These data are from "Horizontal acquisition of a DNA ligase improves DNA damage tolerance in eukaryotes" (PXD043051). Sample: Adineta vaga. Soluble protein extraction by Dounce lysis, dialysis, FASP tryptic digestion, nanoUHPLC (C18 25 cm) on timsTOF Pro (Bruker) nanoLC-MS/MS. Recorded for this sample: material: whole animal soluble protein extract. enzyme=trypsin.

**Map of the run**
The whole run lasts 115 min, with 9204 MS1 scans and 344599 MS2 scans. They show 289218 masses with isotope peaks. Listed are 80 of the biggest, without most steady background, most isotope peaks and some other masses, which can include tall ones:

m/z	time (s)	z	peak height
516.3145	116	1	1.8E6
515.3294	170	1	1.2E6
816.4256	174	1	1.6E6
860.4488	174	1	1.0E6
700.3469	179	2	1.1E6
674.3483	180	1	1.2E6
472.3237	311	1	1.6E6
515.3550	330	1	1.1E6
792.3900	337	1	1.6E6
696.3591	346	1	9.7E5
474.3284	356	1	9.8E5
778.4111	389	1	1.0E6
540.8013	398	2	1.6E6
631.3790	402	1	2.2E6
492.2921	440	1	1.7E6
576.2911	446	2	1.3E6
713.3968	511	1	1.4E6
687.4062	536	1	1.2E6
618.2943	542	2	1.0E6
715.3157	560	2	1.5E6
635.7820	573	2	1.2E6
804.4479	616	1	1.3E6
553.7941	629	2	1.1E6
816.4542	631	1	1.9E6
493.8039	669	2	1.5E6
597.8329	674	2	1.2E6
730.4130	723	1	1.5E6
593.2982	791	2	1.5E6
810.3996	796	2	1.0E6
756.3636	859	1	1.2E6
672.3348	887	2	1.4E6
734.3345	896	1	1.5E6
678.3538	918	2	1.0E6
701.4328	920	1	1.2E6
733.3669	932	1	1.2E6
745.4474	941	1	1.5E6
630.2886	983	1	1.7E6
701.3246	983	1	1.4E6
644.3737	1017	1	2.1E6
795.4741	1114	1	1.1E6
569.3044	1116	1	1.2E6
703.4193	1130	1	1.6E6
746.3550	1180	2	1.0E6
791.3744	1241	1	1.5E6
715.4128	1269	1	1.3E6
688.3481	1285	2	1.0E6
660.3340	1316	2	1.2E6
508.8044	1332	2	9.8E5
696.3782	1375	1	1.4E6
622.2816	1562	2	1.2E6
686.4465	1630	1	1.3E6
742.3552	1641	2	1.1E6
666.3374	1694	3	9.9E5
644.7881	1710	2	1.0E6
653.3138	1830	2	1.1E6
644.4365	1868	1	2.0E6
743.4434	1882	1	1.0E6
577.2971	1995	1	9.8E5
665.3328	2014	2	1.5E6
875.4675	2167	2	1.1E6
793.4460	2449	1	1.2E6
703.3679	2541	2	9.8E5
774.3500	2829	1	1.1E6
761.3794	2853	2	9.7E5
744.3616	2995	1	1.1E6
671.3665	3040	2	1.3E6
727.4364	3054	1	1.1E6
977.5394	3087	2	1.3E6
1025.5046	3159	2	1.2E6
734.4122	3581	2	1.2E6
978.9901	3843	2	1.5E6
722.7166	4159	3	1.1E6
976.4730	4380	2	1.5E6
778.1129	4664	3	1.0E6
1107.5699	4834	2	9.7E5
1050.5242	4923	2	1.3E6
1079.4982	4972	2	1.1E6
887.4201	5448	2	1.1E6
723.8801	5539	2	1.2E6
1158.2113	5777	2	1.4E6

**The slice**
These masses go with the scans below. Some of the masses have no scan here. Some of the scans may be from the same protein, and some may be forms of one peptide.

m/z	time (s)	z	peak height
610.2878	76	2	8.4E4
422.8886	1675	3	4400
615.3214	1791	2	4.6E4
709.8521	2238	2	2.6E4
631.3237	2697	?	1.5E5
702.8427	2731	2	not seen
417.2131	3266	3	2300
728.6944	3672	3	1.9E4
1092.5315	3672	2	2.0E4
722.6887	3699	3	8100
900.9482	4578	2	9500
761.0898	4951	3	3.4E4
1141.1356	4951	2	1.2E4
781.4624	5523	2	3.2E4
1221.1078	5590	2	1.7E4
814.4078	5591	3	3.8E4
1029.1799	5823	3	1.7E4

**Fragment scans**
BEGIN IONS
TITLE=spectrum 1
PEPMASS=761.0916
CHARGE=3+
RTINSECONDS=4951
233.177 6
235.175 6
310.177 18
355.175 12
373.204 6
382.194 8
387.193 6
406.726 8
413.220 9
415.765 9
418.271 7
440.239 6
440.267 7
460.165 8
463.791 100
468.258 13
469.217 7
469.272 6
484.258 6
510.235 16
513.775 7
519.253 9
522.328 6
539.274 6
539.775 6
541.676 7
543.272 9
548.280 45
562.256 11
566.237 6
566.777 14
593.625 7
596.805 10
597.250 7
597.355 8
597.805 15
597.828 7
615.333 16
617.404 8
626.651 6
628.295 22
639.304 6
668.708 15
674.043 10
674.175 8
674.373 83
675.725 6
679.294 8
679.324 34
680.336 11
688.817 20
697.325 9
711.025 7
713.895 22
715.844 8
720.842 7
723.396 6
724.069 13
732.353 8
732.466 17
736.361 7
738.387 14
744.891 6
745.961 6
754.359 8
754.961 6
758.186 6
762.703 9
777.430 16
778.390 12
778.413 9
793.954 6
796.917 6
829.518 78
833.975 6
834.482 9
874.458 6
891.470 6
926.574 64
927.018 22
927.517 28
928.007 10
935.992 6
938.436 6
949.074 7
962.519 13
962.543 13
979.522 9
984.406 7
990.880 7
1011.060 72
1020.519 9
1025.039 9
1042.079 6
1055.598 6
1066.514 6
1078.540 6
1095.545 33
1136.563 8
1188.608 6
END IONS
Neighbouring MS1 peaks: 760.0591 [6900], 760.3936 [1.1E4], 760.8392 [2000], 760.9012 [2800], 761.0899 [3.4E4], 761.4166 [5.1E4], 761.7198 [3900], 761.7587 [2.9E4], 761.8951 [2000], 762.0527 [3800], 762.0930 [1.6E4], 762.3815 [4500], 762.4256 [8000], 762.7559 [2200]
Explained peaks:
y2 +YK: 310.177
y4 +LV: 522.328
y6 +PL: 732.466
y7 +P: 829.518
y8 +P: 926.574
y8^2: 463.791
y14^2: 777.430
y15^2 +I: 833.975
y16^2 +W: 927.018
y17^2 +A: 962.543
y18^2 +P: 1011.060
y18^3: 674.373
y19^3 +F: 723.396
b5: 615.333
b17-H2O^2: 928.007
internal-PAW: 355.175
internal-PAWI: 468.258
internal-PADSEP: 597.250
internal-PPPLLV: 617.404
y15^2 M+1: 834.482
y16^2 M+1: 927.517
Likeliest peptide: LFPAWIKPADSEPPPLLVYK (0.99)
From: Pre-mRNA-processing-splicing factor 8 (KXQ929_LOCUS34769, A0A819V8F3, Adineta steineri)

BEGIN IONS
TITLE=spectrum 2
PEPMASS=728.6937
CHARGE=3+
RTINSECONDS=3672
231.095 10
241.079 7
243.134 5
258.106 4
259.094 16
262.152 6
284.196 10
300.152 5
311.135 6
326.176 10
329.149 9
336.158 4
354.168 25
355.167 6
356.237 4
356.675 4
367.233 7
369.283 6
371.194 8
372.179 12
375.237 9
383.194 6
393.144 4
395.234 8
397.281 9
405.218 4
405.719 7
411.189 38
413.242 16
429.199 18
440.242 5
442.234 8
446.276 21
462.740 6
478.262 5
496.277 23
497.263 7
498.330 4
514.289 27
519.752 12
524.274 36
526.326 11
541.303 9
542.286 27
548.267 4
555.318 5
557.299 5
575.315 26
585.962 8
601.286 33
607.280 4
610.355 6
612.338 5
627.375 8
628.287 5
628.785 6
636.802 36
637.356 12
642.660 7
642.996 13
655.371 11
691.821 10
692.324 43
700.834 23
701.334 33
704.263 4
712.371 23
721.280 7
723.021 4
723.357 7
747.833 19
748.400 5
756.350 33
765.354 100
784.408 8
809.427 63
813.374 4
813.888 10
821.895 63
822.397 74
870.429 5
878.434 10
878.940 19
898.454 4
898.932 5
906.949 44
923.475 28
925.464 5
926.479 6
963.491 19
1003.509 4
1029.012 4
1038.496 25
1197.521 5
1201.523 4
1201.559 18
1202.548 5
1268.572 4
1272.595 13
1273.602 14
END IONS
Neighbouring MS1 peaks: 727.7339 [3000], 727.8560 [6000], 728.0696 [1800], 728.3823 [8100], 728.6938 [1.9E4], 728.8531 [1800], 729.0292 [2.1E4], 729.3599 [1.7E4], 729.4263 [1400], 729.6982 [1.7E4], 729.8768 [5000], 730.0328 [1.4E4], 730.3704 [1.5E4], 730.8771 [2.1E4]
Explained peaks:
y2 +SR: 262.152
y3 +L: 375.237
y4 +A: 446.276
y5 +E: 575.315
y6 +H: 712.371
y7 +P: 809.427
y7^2: 405.218
y8 +N: 923.475
y9 +D: 1038.496
y9^2: 519.752
y10 +Y: 1201.559
y10^2: 601.286
y11 +A: 1272.595
y11^2: 636.802
y12^2 +Q: 700.834
y13^2 +E: 765.354
y14^2 +I: 821.895
y15^2 +L: 878.434
y16^2 +G: 906.949
y17^2 +L: 963.491
y17^3: 642.660
b2 +EE: 259.094
b3 +L: 372.179
b4 +G: 429.199
b5 +L: 542.286
b6 +I: 655.371
b7 +E: 784.408
y5-H2O: 557.299
y11-NH3^2: 628.287
y12-H2O^2: 691.821
y12-NH3^2: 692.324
y13-H2O^2: 756.350
y14-NH3^2: 813.374
b2-H2O: 241.079
b3-H2O: 354.168
b4-H2O: 411.189
b5-H2O: 524.274
b6-H2O: 637.356
a2: 231.095
a5: 514.289
a6: 627.375
parent-NH3^3: 723.021
internal-EL: 243.134
internal-LGL: 284.196
internal-EQA-H2O: 311.135
internal-EQA: 329.149
internal-IEQ: 371.194
internal-YDN: 393.144
internal-LGLI: 397.281
internal-ELGL: 413.242
internal-IEQA: 442.234
y11-NH3^2 M+1: 628.785
y17^3 M+1: 642.996
y12^2 M+1: 701.334
parent-NH3^3 M+1: 723.357
y14^2 M+1: 822.397
y15^2 M+1: 878.940
y11 M+1: 1273.602
Likeliest peptide: EELGLIEQAYDNPHEALSR (0.99)
From: Pre-mRNA-processing-splicing factor 8 (KXQ929_LOCUS34769, A0A819V8F3, Adineta steineri)

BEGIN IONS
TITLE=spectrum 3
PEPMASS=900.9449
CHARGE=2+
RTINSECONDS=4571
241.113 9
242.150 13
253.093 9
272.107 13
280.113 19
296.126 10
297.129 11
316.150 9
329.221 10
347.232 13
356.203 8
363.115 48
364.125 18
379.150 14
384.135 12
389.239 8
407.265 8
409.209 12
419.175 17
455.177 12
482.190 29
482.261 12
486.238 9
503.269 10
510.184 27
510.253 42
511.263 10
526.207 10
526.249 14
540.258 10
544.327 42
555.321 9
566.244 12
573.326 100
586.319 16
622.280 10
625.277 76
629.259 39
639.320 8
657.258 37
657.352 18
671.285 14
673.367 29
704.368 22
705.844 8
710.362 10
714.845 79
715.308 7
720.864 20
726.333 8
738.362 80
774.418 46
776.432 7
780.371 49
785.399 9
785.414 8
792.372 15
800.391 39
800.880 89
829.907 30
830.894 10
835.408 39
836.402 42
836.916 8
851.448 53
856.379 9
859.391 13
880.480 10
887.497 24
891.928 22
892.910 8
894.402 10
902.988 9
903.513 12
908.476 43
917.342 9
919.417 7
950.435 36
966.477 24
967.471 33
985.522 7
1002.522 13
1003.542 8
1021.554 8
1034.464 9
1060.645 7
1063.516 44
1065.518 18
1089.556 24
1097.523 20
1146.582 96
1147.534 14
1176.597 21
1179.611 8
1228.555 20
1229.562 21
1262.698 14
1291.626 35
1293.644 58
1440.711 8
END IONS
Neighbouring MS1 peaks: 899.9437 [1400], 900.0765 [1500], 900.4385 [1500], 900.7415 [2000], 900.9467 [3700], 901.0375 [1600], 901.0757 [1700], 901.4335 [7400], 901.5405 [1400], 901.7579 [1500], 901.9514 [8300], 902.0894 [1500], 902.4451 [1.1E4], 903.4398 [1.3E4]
Explained peaks:
y3 +SIK: 347.232
y5 +PE: 573.326
y6 +M: 704.368
y7 +M: 835.408
y8 +D: 950.435
y9 +L: 1063.516
y10 +I: 1176.597
y11 +D: 1291.626
y12^2 +H: 714.845
y13^2 +M: 780.371
y14^2 +V: 829.907
b3 +AAV: 242.150
b5 +MH: 510.253
b6 +D: 625.277
b7 +I: 738.362
b8 +L: 851.448
b9 +D: 966.477
b10 +M: 1097.523
b11 +M: 1228.555
y3-H2O: 329.221
y5-H2O: 555.321
y12-H2O^2: 705.844
b10-H2O^2: 540.258
parent-H2O^2: 891.928
internal-MHD: 384.135
b11 M+1: 1229.562
Likeliest peptide: AAVMHDILDMMPESIK (0.99)
From: Pre-mRNA-processing-splicing factor 8 (KXQ929_LOCUS34769, A0A819V8F3, Adineta steineri)

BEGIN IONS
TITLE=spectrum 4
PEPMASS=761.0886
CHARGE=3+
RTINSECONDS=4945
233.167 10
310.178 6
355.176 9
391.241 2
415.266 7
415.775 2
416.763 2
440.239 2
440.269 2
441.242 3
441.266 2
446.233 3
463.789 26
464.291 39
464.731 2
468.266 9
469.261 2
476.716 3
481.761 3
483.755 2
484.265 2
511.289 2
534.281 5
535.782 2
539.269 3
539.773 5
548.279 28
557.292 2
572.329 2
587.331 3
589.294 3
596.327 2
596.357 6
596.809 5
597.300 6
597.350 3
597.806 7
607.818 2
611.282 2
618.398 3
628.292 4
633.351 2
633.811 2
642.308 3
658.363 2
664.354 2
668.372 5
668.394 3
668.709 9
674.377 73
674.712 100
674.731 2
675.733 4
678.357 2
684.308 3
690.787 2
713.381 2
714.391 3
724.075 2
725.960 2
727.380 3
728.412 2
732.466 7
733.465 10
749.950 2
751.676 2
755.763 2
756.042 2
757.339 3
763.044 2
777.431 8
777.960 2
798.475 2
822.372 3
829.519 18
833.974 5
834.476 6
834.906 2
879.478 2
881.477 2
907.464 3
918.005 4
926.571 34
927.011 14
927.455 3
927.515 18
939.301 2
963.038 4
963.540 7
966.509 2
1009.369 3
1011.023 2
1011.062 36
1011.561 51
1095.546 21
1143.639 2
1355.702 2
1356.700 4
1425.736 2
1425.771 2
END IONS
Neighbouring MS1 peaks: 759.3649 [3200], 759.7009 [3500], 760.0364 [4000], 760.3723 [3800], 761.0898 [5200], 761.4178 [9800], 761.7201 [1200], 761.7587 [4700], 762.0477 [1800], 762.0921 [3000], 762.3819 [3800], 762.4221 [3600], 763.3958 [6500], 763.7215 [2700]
The same precursor as scan 1 and at about the same time. The peaks in common include scan 1's y7, y8, y8^2, y14^2, y15^2, y16^2, y18^2 and y18^3.
Explained peaks:
y2 +YK: 310.178
y6: 732.466
y7 +P: 829.519
y7^2: 415.266
y8 +P: 926.571
y8^2: 463.789
y13: 1425.771
y13^2: 713.381
y14^2 +K: 777.431
y15^2 +I: 833.974
y16^2 +W: 927.011
y18^2 +PA: 1011.062
y18^3: 674.377
b6: 728.412
b12: 1355.702
b12^2: 678.357
y16-H2O^2: 918.005
a2: 233.167
internal-PAW: 355.176
internal-PAWIK: 596.357
y18^3 M+1: 674.712
y15^2 M+1: 834.476
y16^2 M+1: 927.515
y18^2 M+1: 1011.561
Likeliest peptide: LFPAWIKPADSEPPPLLVYK (0.90)
From: Pre-mRNA-processing-splicing factor 8 (KXQ929_LOCUS34769, A0A819V8F3, Adineta steineri)

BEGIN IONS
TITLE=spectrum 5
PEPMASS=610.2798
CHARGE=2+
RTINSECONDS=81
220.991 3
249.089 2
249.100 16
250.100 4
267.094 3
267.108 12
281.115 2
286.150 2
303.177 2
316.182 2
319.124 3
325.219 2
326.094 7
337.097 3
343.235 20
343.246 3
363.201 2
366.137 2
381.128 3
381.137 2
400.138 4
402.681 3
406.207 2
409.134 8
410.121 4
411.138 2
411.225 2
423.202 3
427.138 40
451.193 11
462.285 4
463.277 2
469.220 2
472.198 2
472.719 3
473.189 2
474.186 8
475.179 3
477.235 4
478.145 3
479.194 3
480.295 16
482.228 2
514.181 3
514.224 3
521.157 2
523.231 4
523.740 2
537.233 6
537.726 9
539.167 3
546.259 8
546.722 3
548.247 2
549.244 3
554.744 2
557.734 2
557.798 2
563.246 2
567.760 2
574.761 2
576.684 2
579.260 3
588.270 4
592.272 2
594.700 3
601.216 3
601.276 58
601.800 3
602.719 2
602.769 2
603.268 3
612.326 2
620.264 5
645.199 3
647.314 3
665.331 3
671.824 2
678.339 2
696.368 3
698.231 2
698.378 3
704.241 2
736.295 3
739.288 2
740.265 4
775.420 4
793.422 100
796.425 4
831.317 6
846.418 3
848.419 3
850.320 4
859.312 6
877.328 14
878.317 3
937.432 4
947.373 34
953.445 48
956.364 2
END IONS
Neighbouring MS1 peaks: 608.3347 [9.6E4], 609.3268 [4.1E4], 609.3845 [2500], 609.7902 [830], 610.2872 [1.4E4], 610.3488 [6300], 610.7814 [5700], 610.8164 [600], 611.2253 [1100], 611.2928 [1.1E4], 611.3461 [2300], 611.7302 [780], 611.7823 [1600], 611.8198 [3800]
Explained peaks:
y3 +PVK: 343.235
y4 +H: 480.295
y6 +SE: 696.368
y7 +P: 793.422
y8 +C[Carbamidomethyl]: 953.445
y8^2: 477.235
b2 +EH: 267.108
b3 +C[Carbamidomethyl]: 427.138
b6 +PSE: 740.265
b7 +H: 877.328
b9^2 +PV: 537.233
y4-H2O: 462.285
y7-H2O: 775.420
b2-H2O: 249.100
b3-H2O: 409.134
b7-H2O: 859.312
b8-H2O: 956.364
parent-H2O^2: 601.276
internal-PSEH: 451.193
internal-PSEHP: 548.247
internal-PSEHPV: 647.314
Likeliest peptide: EHC[Carbamidomethyl]PSEHPVK (0.99)
From: Pre-mRNA-processing-splicing factor 8 (KXQ929_LOCUS34769, A0A819V8F3, Adineta steineri)

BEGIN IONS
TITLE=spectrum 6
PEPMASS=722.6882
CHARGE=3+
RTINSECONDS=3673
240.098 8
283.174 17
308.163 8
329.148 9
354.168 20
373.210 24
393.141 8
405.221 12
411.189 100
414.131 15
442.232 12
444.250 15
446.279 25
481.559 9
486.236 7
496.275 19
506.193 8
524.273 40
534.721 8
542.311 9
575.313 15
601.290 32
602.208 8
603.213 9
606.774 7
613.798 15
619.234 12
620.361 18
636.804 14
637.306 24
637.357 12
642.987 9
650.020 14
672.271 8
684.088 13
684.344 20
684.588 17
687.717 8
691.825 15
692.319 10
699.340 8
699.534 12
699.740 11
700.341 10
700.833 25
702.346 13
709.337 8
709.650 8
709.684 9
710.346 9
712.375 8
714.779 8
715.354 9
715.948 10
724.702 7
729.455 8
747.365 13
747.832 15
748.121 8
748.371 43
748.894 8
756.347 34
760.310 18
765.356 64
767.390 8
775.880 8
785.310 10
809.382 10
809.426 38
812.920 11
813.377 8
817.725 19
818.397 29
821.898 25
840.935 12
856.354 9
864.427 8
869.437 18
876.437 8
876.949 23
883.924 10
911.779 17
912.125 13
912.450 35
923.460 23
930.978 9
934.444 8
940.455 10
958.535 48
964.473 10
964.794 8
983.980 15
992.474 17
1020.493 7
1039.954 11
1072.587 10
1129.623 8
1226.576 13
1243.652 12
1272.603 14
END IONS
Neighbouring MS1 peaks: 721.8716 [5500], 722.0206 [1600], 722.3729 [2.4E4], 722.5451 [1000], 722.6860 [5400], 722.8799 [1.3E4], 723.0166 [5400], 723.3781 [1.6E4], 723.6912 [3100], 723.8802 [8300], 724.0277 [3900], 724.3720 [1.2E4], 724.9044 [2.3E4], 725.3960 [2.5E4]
Compared with scan 2, the neutral mass is about 18.02 Da lighter. The peaks in common include that scan's y7, y7^2, y10^2, y11, y11^2, y12^2, y13^2 and y14^2. Shifted by that mass: that scan's b3 to 354.168, b4 to 411.189, b5 to 524.273, b6 to 637.357.
Explained peaks:
y4: 446.279
y5 +E: 575.313
y6 +H: 712.375
y7 +P: 809.426
y7^2: 405.221
y10^2 +YDN: 601.290
y11 +A: 1272.603
y11^2: 636.804
y12^2 +Q: 700.833
y13^2 +E: 765.356
y14^2 +I: 821.898
b3 +[Glu->pyro-Glu]-EEL: 354.168
b4 +G: 411.189
b5 +L: 524.273
b6 +I: 637.357
y9-H2O: 1020.493
y12-H2O^2: 691.825
y12-NH3^2: 692.319
y13-H2O^2: 756.347
y14-NH3^2: 813.377
y15-H2O^2: 869.437
a5: 496.275
internal-EQA: 329.148
internal-YDN: 393.141
internal-IEQA: 442.232
Likeliest peptide: [Glu->pyro-Glu]-EELGLIEQAYDNPHEALSR (0.70) or none of these (0.30)
From: Pre-mRNA-processing-splicing factor 8 (KXQ929_LOCUS34769, A0A819V8F3, Adineta steineri), if the peptide is right

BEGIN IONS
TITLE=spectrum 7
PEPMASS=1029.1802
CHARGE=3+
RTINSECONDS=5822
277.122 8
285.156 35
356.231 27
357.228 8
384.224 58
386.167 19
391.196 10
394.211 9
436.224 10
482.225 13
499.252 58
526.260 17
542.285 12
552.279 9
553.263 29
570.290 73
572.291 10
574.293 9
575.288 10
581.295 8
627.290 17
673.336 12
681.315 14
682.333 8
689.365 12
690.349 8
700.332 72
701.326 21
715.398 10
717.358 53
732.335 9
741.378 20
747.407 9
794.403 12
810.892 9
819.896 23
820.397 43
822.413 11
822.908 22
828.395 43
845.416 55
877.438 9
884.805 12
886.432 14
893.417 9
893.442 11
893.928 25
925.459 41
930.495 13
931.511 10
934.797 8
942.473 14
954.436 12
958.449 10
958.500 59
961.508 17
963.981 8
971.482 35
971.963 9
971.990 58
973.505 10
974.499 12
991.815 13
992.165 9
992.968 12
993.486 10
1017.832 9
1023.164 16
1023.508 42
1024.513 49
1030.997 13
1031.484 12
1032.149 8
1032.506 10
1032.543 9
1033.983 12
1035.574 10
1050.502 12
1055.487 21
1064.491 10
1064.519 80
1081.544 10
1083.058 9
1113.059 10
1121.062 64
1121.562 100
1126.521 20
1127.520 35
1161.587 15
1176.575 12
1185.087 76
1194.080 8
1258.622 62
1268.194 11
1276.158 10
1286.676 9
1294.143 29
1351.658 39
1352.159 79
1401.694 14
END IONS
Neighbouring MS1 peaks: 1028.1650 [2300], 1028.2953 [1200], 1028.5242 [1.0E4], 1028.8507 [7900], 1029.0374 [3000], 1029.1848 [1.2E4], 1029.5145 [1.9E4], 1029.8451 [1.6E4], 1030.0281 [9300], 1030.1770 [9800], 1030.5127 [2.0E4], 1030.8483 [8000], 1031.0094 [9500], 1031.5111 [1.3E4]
Explained peaks:
y15^2: 886.432
y17^2 +GL: 971.482
y19^2 +AD: 1064.519
y20^2 +L: 1121.062
y21^2 +Q: 1185.087
y22^2 +F: 1258.622
y24^2 +DA: 1351.658
b3 +LGN: 285.156
b4 +V: 384.224
b5 +D: 499.252
b6 +A: 570.290
b7 +F: 717.358
b8 +Q: 845.416
b9 +L: 958.500
b25^2: 1294.143
y21-NH3^2: 1176.575
b5-NH3: 482.225
b6-H2O: 552.279
b6-NH3: 553.263
b7-NH3: 700.332
b8-NH3: 828.395
a4: 356.231
a7: 689.365
parent-NH3^3: 1023.508
internal-GNVD: 386.167
y17^2 M+1: 971.990
y20^2 M+1: 1121.562
y24^2 M+1: 1352.159
Likeliest peptide: LGNVDAFQLADGLQYAFAHVGQLTGM[Oxidation]YR[Methyl] (0.25) or LGNVDAFQLADGLQYAFAH[Oxidation]VGQLTGMYR[Methyl] (0.05) or none of these (0.70)
The site of the modification is ambiguous.
From: Pre-mRNA-processing-splicing factor 8 (KXQ929_LOCUS34769, A0A819V8F3, Adineta steineri), if the peptide is right

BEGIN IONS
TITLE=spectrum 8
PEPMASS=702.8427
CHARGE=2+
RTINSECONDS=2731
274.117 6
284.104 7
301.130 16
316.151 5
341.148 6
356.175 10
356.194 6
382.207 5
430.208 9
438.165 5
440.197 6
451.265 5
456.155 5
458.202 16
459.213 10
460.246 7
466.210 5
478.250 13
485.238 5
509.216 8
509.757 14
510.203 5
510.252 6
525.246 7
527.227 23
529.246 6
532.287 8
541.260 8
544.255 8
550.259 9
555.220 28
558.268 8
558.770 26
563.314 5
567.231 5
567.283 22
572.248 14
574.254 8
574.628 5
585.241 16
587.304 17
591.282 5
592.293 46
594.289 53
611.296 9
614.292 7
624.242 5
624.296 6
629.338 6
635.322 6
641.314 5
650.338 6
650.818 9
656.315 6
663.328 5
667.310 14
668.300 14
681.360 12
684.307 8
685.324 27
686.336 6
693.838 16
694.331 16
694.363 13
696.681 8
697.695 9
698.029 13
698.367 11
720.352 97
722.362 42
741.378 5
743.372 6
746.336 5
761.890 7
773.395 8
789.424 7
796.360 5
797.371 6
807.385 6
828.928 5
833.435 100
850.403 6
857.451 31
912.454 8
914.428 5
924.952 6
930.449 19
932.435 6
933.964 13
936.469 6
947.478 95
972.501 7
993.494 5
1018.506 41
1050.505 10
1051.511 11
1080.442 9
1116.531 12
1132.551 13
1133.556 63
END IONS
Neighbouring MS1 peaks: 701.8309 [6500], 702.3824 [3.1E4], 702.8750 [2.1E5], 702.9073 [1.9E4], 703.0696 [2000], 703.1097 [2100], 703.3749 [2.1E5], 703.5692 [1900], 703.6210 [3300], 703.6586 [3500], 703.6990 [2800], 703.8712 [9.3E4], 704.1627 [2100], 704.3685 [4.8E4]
Explained peaks:
y4: 478.250
y5 +N: 592.293
y6 +Q: 720.352
y7 +L: 833.435
y8 +N: 947.478
y9 +W: 1133.556
y9^2: 567.283
b4: 458.202
b5 +N: 572.248
b6 +L: 685.324
y8-NH3: 930.449
y9-NH3: 1116.531
y9-NH3^2: 558.770
b4-H2O: 440.197
b5-NH3: 555.220
b6-NH3: 668.300
b7-NH3: 796.360
a4: 430.208
a5: 544.255
parent-H2O^2: 693.838
parent-NH3^2: 694.331
internal-WN: 301.130
internal-NLQ: 356.194
internal-LQNE: 485.238
Likeliest peptide: DGVWNLQNETTK (0.99)
From: Pre-mRNA-processing-splicing factor 8 (KXQ929_LOCUS34769, A0A819V8F3, Adineta steineri)
Further peaks fit a co-eluting peptide: AFHNDVLGEFEK, 2+, precursor 703.34. Ions: b5 585.241, b6 684.307, y8 936.469, y9 1050.505

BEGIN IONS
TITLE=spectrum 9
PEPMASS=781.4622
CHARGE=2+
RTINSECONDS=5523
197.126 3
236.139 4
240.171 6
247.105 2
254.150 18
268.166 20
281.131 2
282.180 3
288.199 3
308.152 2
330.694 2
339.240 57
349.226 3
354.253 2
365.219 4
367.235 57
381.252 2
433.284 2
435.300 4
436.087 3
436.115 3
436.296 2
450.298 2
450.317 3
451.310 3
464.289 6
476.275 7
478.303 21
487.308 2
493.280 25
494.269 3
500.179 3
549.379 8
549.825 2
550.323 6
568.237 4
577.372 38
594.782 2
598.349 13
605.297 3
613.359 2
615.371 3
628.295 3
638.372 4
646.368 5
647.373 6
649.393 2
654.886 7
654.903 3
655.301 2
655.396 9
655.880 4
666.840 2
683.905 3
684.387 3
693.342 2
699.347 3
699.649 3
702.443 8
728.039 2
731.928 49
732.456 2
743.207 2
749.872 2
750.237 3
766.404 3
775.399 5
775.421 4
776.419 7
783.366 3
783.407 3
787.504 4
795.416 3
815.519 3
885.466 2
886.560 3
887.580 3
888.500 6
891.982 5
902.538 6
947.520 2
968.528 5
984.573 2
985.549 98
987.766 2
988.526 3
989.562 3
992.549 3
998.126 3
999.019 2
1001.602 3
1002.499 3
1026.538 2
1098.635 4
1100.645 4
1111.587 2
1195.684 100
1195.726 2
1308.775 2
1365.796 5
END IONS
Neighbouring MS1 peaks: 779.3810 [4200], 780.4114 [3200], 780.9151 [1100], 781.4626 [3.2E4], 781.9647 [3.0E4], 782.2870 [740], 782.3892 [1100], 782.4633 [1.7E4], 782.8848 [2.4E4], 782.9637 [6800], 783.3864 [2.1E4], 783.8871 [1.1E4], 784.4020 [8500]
Explained peaks:
y2 +LR: 288.199
y5 +NMI: 646.368
y6 +E: 775.421
y7 +I: 888.500
y8 +P: 985.549
y8^2: 493.280
y9 +I: 1098.635
y9^2: 549.825
y10 +P: 1195.684
y10^2: 598.349
y11 +L: 1308.775
y11^2: 654.886
y12 +G: 1365.796
y13^2 +P: 731.928
b2 +VP: 197.126
b3 +G: 254.150
b4 +L: 367.235
b5 +P: 464.289
b6 +I: 577.372
b8 +PI: 787.504
y8-NH3: 968.528
b3-H2O: 236.139
b4-H2O: 349.226
a4: 339.240
a5: 436.296
a6: 549.379
internal-PGL: 268.166
internal-PGLP: 365.219
internal-GLPI: 381.252
internal-PGLPI: 478.303
internal-PIPIE: 550.323
Likeliest peptide: VPGLPIPIENMILR (0.99)
From: Pre-mRNA-processing-splicing factor 8 (KXQ929_LOCUS34769, A0A819V8F3, Adineta steineri)

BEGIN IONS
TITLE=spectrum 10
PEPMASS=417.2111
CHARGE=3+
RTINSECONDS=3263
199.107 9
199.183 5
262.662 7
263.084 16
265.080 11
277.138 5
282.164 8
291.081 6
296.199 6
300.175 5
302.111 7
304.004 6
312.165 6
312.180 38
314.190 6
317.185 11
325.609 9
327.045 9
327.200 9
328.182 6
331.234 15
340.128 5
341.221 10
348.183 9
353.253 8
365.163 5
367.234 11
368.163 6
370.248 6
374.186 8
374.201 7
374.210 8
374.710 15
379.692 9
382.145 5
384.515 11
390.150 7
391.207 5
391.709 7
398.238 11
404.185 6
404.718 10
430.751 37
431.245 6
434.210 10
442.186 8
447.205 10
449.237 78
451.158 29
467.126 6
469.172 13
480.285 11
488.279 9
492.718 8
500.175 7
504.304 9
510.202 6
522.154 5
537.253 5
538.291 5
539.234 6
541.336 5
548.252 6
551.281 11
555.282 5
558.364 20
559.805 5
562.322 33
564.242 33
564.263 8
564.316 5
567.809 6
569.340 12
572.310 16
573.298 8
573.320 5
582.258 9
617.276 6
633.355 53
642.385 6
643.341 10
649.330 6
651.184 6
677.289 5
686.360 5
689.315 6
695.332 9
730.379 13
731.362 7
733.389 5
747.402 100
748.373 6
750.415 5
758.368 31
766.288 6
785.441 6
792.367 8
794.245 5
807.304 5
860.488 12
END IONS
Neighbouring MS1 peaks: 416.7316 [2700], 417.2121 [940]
Explained peaks:
y2 +HR: 312.180
y3 +H: 449.237
y4 +L: 562.322
y5 +A: 633.355
y5^2: 317.185
y6 +N: 747.402
y6^2: 374.201
y7 +L: 860.488
y7^2: 430.751
y8^2 +V: 480.285
b2 +C[Pyro-carbamidomethyl]F: 291.081
b3 +V: 390.150
b5 +LN: 617.276
y6-NH3: 730.379
a2: 263.084
Likeliest peptide: C[Pyro-carbamidomethyl]FVLNALHHR (0.75) or none of these (0.25)
From: Pre-mRNA-processing-splicing factor 8 (KXQ929_LOCUS34769, A0A819V8F3, Adineta steineri), if the peptide is right

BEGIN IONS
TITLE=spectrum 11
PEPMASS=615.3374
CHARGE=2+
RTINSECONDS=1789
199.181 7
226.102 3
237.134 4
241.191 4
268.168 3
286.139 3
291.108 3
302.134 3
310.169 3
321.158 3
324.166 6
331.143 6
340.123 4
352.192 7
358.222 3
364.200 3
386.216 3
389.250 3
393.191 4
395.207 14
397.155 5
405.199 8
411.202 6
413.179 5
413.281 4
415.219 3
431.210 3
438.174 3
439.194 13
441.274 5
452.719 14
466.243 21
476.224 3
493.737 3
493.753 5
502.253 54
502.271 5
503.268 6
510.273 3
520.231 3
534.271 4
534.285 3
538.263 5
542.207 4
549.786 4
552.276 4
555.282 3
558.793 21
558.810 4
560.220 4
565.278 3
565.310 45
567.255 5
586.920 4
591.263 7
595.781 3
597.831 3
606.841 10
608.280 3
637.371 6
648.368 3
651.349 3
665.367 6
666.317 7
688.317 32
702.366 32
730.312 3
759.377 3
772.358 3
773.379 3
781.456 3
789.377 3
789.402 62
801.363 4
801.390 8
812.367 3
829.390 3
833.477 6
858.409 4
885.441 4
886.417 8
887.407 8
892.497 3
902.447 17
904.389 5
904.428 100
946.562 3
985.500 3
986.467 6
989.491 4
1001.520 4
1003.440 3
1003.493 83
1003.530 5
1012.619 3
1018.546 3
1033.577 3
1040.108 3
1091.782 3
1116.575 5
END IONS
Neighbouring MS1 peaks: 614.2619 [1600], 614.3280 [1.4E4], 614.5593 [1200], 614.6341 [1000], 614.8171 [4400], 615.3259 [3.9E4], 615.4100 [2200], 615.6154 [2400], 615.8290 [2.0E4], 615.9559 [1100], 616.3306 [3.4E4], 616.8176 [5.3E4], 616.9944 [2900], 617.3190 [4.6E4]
Explained peaks:
y3 +QYR: 466.243
y4 +V: 565.310
y5 +H: 702.366
y6 +S: 789.402
y6^2: 395.207
y7 +D: 904.428
y7^2: 452.719
y8 +V: 1003.493
y8^2: 502.253
y9 +I: 1116.575
y9^2: 558.793
b4: 441.274
b6 +SH: 665.367
b8 +VQ: 892.497
y2-NH3: 321.158
y6-NH3: 772.358
y7-H2O: 886.417
y7-NH3: 887.407
y8-H2O: 985.500
y8-NH3: 986.467
y8-NH3^2: 493.737
y9-H2O^2: 549.786
a2: 199.181
a6: 637.371
internal-HV: 237.134
internal-VDS: 302.134
internal-SHV: 324.166
internal-DSH: 340.123
internal-IVDS: 415.219
internal-VDSH: 439.194
Likeliest peptide: LIVDSHVQYR (0.99)
From: Pre-mRNA-processing-splicing factor 8 (KXQ929_LOCUS34769, A0A819V8F3, Adineta steineri)

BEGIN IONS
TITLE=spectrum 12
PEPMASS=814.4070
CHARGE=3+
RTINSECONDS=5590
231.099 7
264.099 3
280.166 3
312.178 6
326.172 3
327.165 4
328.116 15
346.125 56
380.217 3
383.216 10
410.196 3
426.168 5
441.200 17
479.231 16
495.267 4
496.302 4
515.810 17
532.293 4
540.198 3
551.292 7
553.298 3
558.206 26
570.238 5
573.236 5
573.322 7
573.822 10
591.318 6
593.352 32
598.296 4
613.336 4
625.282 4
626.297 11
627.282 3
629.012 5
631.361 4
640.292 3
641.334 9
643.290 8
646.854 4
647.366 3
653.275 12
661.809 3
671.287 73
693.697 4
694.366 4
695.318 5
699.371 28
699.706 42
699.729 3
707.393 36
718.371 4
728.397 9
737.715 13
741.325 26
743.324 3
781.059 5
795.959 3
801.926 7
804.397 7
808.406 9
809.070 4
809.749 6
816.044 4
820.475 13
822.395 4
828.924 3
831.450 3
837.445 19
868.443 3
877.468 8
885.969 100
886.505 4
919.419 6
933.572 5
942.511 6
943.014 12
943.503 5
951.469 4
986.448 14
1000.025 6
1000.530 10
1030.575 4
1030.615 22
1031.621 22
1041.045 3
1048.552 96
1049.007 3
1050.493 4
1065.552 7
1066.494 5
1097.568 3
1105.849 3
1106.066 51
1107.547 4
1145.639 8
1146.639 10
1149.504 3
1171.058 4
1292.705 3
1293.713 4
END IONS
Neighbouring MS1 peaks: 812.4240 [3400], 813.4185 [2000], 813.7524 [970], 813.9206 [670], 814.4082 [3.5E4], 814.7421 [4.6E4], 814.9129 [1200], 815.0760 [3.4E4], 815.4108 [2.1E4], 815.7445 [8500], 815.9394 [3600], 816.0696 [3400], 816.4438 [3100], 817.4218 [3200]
Explained peaks:
y2 +HR: 312.178
y3 +A: 383.216
y4 +I: 496.302
y5 +P: 593.352
y6 +N: 707.393
y7 +I: 820.475
y8 +L: 933.572
y9 +P: 1030.615
y9^2: 515.810
y10 +D: 1145.639
y10^2: 573.322
y11 +F: 1292.705
y11^2: 646.854
y12^2 +Y: 728.397
y13^2 +F: 801.926
y14^2 +A: 837.445
y15^2 +P: 885.969
y16^2 +L: 942.511
y17^2 +D: 1000.025
y18^2 +P: 1048.552
y18^3: 699.371
y19^2 +D: 1106.066
y19^3: 737.715
b2 +TE: 231.099
b3 +D: 346.125
b5 +PD: 558.206
b6 +L: 671.287
b9 +PAF: 986.448
b10 +Y: 1149.504
y14-NH3^2: 828.924
y15-NH3^2: 877.468
b3-H2O: 328.116
b5-H2O: 540.198
b6-H2O: 653.275
a6: 643.290
parent-H2O^3: 808.406
internal-PDL: 326.172
internal-YFD: 426.168
internal-DPDL: 441.200
internal-PAFY: 479.231
internal-FYFD: 573.236
internal-PAFYF: 626.297
internal-PDLPAF: 641.334
internal-PAFYFD: 741.325
y10^2 M+1: 573.822
y18^3 M+1: 699.706
y16^2 M+1: 943.014
y17^2 M+1: 1000.530
y9 M+1: 1031.621
y10 M+1: 1146.639
y11 M+1: 1293.713
Likeliest peptide: TEDPDLPAFYFDPLINPIAHR (0.99)
From: Pre-mRNA-processing-splicing factor 8 (KXQ929_LOCUS34769, A0A819V8F3, Adineta steineri)

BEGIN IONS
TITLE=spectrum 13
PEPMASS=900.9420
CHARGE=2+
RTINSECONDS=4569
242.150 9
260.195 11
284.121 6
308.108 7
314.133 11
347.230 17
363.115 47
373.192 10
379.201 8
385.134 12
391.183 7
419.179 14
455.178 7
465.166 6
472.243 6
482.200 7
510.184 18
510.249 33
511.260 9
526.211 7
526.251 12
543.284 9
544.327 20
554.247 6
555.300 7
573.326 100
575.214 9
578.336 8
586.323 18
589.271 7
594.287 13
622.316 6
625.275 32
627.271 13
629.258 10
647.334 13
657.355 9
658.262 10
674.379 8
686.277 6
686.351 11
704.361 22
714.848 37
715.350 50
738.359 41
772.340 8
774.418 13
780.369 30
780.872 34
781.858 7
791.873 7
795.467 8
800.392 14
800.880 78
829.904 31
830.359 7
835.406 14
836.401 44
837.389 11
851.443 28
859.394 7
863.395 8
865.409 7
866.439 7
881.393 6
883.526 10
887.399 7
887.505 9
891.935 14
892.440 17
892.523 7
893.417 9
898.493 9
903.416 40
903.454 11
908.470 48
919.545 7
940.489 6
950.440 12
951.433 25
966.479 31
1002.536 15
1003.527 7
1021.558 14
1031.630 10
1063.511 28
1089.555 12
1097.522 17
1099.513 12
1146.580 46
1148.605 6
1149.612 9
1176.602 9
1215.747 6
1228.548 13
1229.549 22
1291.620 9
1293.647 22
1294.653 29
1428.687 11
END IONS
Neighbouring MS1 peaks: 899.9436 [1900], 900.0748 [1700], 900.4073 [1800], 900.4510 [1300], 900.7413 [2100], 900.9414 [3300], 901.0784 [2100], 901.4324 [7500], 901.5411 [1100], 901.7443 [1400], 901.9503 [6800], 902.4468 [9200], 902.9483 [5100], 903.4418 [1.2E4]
Same precursor as scan 3 and at about the same time. Recurring here: that scan's y7, y8, y9, y10, y11, y12^2, y13^2 and y14^2.
Explained peaks:
y2 +IK: 260.195
y3 +S: 347.230
y5 +PE: 573.326
y6 +M: 704.361
y7 +M: 835.406
y8 +D: 950.440
y9 +L: 1063.511
y10 +I: 1176.602
y11 +D: 1291.620
y12 +H: 1428.687
y12^2: 714.848
y13^2 +M: 780.369
y14^2 +V: 829.904
y15^2 +A: 865.409
b3 +AAV: 242.150
b4 +M: 373.192
b5 +H: 510.249
b6 +D: 625.275
b7 +I: 738.359
b8 +L: 851.443
b9 +D: 966.479
b10 +M: 1097.522
b11 +M: 1228.548
y6-H2O: 686.351
parent-H2O^2: 891.935
parent-NH3^2: 892.440
internal-PES: 314.133
y12^2 M+1: 715.350
y13^2 M+1: 780.872
Likeliest peptide: AAVMHDILDMMPESIK (0.99)
From: Pre-mRNA-processing-splicing factor 8 (KXQ929_LOCUS34769, A0A819V8F3, Adineta steineri)

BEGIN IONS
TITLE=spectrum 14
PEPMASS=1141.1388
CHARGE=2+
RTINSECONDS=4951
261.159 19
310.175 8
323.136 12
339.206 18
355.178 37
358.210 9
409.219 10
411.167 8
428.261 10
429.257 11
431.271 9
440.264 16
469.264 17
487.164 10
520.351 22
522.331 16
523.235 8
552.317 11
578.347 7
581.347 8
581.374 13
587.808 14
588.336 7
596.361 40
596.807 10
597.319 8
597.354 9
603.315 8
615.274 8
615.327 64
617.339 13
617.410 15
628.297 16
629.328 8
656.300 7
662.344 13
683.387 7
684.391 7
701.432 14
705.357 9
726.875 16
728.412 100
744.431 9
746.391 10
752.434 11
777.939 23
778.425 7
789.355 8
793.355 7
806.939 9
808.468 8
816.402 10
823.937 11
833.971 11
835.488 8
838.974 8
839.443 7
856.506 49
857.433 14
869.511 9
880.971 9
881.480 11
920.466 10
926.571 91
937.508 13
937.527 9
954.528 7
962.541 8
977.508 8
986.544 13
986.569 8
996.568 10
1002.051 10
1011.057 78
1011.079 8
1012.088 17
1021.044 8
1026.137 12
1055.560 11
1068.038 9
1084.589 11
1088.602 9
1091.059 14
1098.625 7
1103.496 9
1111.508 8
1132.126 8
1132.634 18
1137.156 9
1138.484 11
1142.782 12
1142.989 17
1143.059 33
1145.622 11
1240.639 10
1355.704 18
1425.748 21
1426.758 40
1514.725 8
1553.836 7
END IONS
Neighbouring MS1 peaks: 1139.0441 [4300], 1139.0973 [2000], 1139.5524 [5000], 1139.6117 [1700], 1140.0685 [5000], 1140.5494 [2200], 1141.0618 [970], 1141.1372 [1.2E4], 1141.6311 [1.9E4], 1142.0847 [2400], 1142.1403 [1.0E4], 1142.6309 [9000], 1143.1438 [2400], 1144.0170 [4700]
The same neutral mass as scan 1, in a different charge state and at about the same time. Shared peaks include that scan's b5, y2, y4, y8, y15^2, y17^2 and y18^2.
Explained peaks:
y2 +YK: 310.175
y4 +LV: 522.331
y8: 926.571
y11^2 +DSE: 629.328
y13 +PA: 1425.748
y14 +K: 1553.836
y15^2 +I: 833.971
y17^2 +AW: 962.541
y18^2 +P: 1011.057
y19^2 +F: 1084.589
b2 +LF: 261.159
b3 +P: 358.210
b4 +A: 429.257
b5 +W: 615.327
b6 +I: 728.412
b7 +K: 856.506
b12: 1355.704
b13^2 +P: 726.875
b15^2 +PP: 823.937
b18^2 +LLV: 986.544
y11-NH3: 1240.639
y18-H2O^2: 1002.051
b5-H2O: 597.319
parent-H2O^2: 1132.126
parent-NH3^2: 1132.634
internal-PAW: 355.178
internal-WIK: 428.261
internal-PPLLV: 520.351
Likeliest peptide: LFPAWIKPADSEPPPLLVYK (0.99)
From: Pre-mRNA-processing-splicing factor 8 (KXQ929_LOCUS34769, A0A819V8F3, Adineta steineri)

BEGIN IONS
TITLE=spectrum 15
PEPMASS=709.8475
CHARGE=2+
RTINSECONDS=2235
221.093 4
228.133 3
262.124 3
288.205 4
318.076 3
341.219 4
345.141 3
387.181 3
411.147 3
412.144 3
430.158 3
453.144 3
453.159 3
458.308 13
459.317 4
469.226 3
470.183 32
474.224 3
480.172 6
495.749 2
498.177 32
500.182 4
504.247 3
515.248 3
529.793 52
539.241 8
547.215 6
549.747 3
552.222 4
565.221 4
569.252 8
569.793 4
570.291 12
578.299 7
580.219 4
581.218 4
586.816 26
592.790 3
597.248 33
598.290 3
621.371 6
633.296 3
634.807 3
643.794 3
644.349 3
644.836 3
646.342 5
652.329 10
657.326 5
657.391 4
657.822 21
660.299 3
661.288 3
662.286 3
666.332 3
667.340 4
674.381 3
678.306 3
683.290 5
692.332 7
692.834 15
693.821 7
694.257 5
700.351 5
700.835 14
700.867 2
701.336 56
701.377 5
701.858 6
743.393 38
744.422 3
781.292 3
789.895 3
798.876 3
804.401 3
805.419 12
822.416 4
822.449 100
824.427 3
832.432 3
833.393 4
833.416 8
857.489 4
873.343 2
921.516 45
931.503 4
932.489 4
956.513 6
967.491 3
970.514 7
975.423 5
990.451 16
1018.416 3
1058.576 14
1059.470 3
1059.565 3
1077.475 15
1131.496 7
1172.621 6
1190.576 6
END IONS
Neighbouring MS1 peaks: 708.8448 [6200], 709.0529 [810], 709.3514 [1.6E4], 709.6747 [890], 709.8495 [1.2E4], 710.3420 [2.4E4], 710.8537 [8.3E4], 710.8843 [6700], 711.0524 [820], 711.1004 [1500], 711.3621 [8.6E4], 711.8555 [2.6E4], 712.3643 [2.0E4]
Explained peaks:
y2 +IR: 288.205
y4 +GI: 458.308
y5 +Y: 621.371
y7 +NS: 822.449
y8 +V: 921.516
y9 +H: 1058.576
y9^2: 529.793
y10 +N: 1172.621
y10^2: 586.816
y11^2 +M: 652.329
b4: 498.177
b5 +V: 597.248
b9: 1018.416
b10 +I: 1131.496
y7-NH3: 805.419
y10-NH3^2: 578.299
b4-H2O: 480.172
b5-NH3: 580.219
b6-NH3: 694.257
b7-NH3: 781.292
a4: 470.183
a5: 569.252
parent-H2O^2: 700.835
parent-NH3^2: 701.336
internal-YG: 221.093
Likeliest peptide: DMNHVNSYGIIR (0.99)
From: Pre-mRNA-processing-splicing factor 8 (KXQ929_LOCUS34769, A0A819V8F3, Adineta steineri)

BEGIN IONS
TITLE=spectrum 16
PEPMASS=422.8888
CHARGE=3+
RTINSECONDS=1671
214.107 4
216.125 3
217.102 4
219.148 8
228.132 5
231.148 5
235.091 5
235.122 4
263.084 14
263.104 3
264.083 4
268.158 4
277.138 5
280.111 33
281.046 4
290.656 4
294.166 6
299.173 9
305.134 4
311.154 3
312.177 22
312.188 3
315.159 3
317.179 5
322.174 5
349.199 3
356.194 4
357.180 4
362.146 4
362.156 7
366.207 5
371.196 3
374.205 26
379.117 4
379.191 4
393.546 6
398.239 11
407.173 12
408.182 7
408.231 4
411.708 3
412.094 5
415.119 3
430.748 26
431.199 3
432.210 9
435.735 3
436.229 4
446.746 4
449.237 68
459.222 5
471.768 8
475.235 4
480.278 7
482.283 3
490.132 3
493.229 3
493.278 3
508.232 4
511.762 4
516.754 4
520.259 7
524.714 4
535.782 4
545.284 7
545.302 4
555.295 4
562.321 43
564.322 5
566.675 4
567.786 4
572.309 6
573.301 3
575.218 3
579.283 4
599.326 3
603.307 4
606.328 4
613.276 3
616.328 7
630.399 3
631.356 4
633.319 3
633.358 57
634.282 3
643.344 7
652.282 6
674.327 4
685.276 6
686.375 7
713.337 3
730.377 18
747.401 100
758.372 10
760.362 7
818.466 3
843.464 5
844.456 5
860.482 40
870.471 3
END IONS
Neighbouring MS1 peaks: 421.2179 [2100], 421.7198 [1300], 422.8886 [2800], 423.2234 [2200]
Explained peaks:
y2 +HR: 312.177
y3 +H: 449.237
y4 +L: 562.321
y5 +A: 633.358
y5^2: 317.179
y6 +N: 747.401
y6^2: 374.205
y7 +L: 860.482
y7^2: 430.748
y8^2 +V: 480.278
b3 +C[Carbamidomethyl]FV: 407.173
b4 +L: 520.259
y2-H2O: 294.166
y3-NH3: 432.210
y4-NH3: 545.302
y5-NH3: 616.328
y6-NH3: 730.377
y7-NH3: 843.464
y8-NH3^2: 471.768
a2: 280.111
internal-LN: 228.132
internal-LNA: 299.173
internal-VLNA: 398.239
internal-NALH: 436.229
Likeliest peptide: C[Carbamidomethyl]FVLNALHHR (0.99)
From: Pre-mRNA-processing-splicing factor 8 (KXQ929_LOCUS34769, A0A819V8F3, Adineta steineri)

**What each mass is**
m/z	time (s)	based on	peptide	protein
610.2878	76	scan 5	EHC[Carbamidomethyl]PSEHPVK	Pre-mRNA-processing-splicing factor 8 (A0A819V8F3)
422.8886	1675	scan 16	C[Carbamidomethyl]FVLNALHHR	Pre-mRNA-processing-splicing factor 8 (A0A819V8F3)
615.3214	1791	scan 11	LIVDSHVQYR	Pre-mRNA-processing-splicing factor 8 (A0A819V8F3)
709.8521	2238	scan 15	DMNHVNSYGIIR	Pre-mRNA-processing-splicing factor 8 (A0A819V8F3)
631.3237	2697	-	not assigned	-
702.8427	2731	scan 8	DGVWNLQNETTK	Pre-mRNA-processing-splicing factor 8 (A0A819V8F3)
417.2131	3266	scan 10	C[Pyro-carbamidomethyl]FVLNALHHR (uncertain)	Pre-mRNA-processing-splicing factor 8 (A0A819V8F3), if the peptide is right
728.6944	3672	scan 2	EELGLIEQAYDNPHEALSR	Pre-mRNA-processing-splicing factor 8 (A0A819V8F3)
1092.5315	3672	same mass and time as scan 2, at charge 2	EELGLIEQAYDNPHEALSR	Pre-mRNA-processing-splicing factor 8 (A0A819V8F3)
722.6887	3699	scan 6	[Glu->pyro-Glu]-EELGLIEQAYDNPHEALSR (uncertain)	Pre-mRNA-processing-splicing factor 8 (A0A819V8F3), if the peptide is right
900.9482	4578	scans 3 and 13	AAVMHDILDMMPESIK	Pre-mRNA-processing-splicing factor 8 (A0A819V8F3)
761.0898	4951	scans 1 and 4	LFPAWIKPADSEPPPLLVYK	Pre-mRNA-processing-splicing factor 8 (A0A819V8F3)
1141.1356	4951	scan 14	LFPAWIKPADSEPPPLLVYK	Pre-mRNA-processing-splicing factor 8 (A0A819V8F3)
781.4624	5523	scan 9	VPGLPIPIENMILR	Pre-mRNA-processing-splicing factor 8 (A0A819V8F3)
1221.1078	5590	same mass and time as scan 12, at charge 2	TEDPDLPAFYFDPLINPIAHR	Pre-mRNA-processing-splicing factor 8 (A0A819V8F3)
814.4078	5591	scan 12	TEDPDLPAFYFDPLINPIAHR	Pre-mRNA-processing-splicing factor 8 (A0A819V8F3)
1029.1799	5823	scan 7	LGNVDAFQLADGLQYAFAHVGQLTGM[Oxidation]YR[Methyl] (only a guess)	Pre-mRNA-processing-splicing factor 8 (A0A819V8F3), if the peptide is right

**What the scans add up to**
- Scans 1, 2, 3, 4, 5, 8, 9, 11, 12, 13, 14, 15 and 16: 10 peptides of Pre-mRNA-processing-splicing factor 8 (KXQ929_LOCUS34769, A0A819V8F3, Adineta steineri). These scans cover residues 247-267, 343-352, 363-372, 466-475, 597-612, 638-651, 772-790, 845-864, 931-942 and 1121-1132 of its 2243 residues. Scans 6, 7 and 10 may belong here too.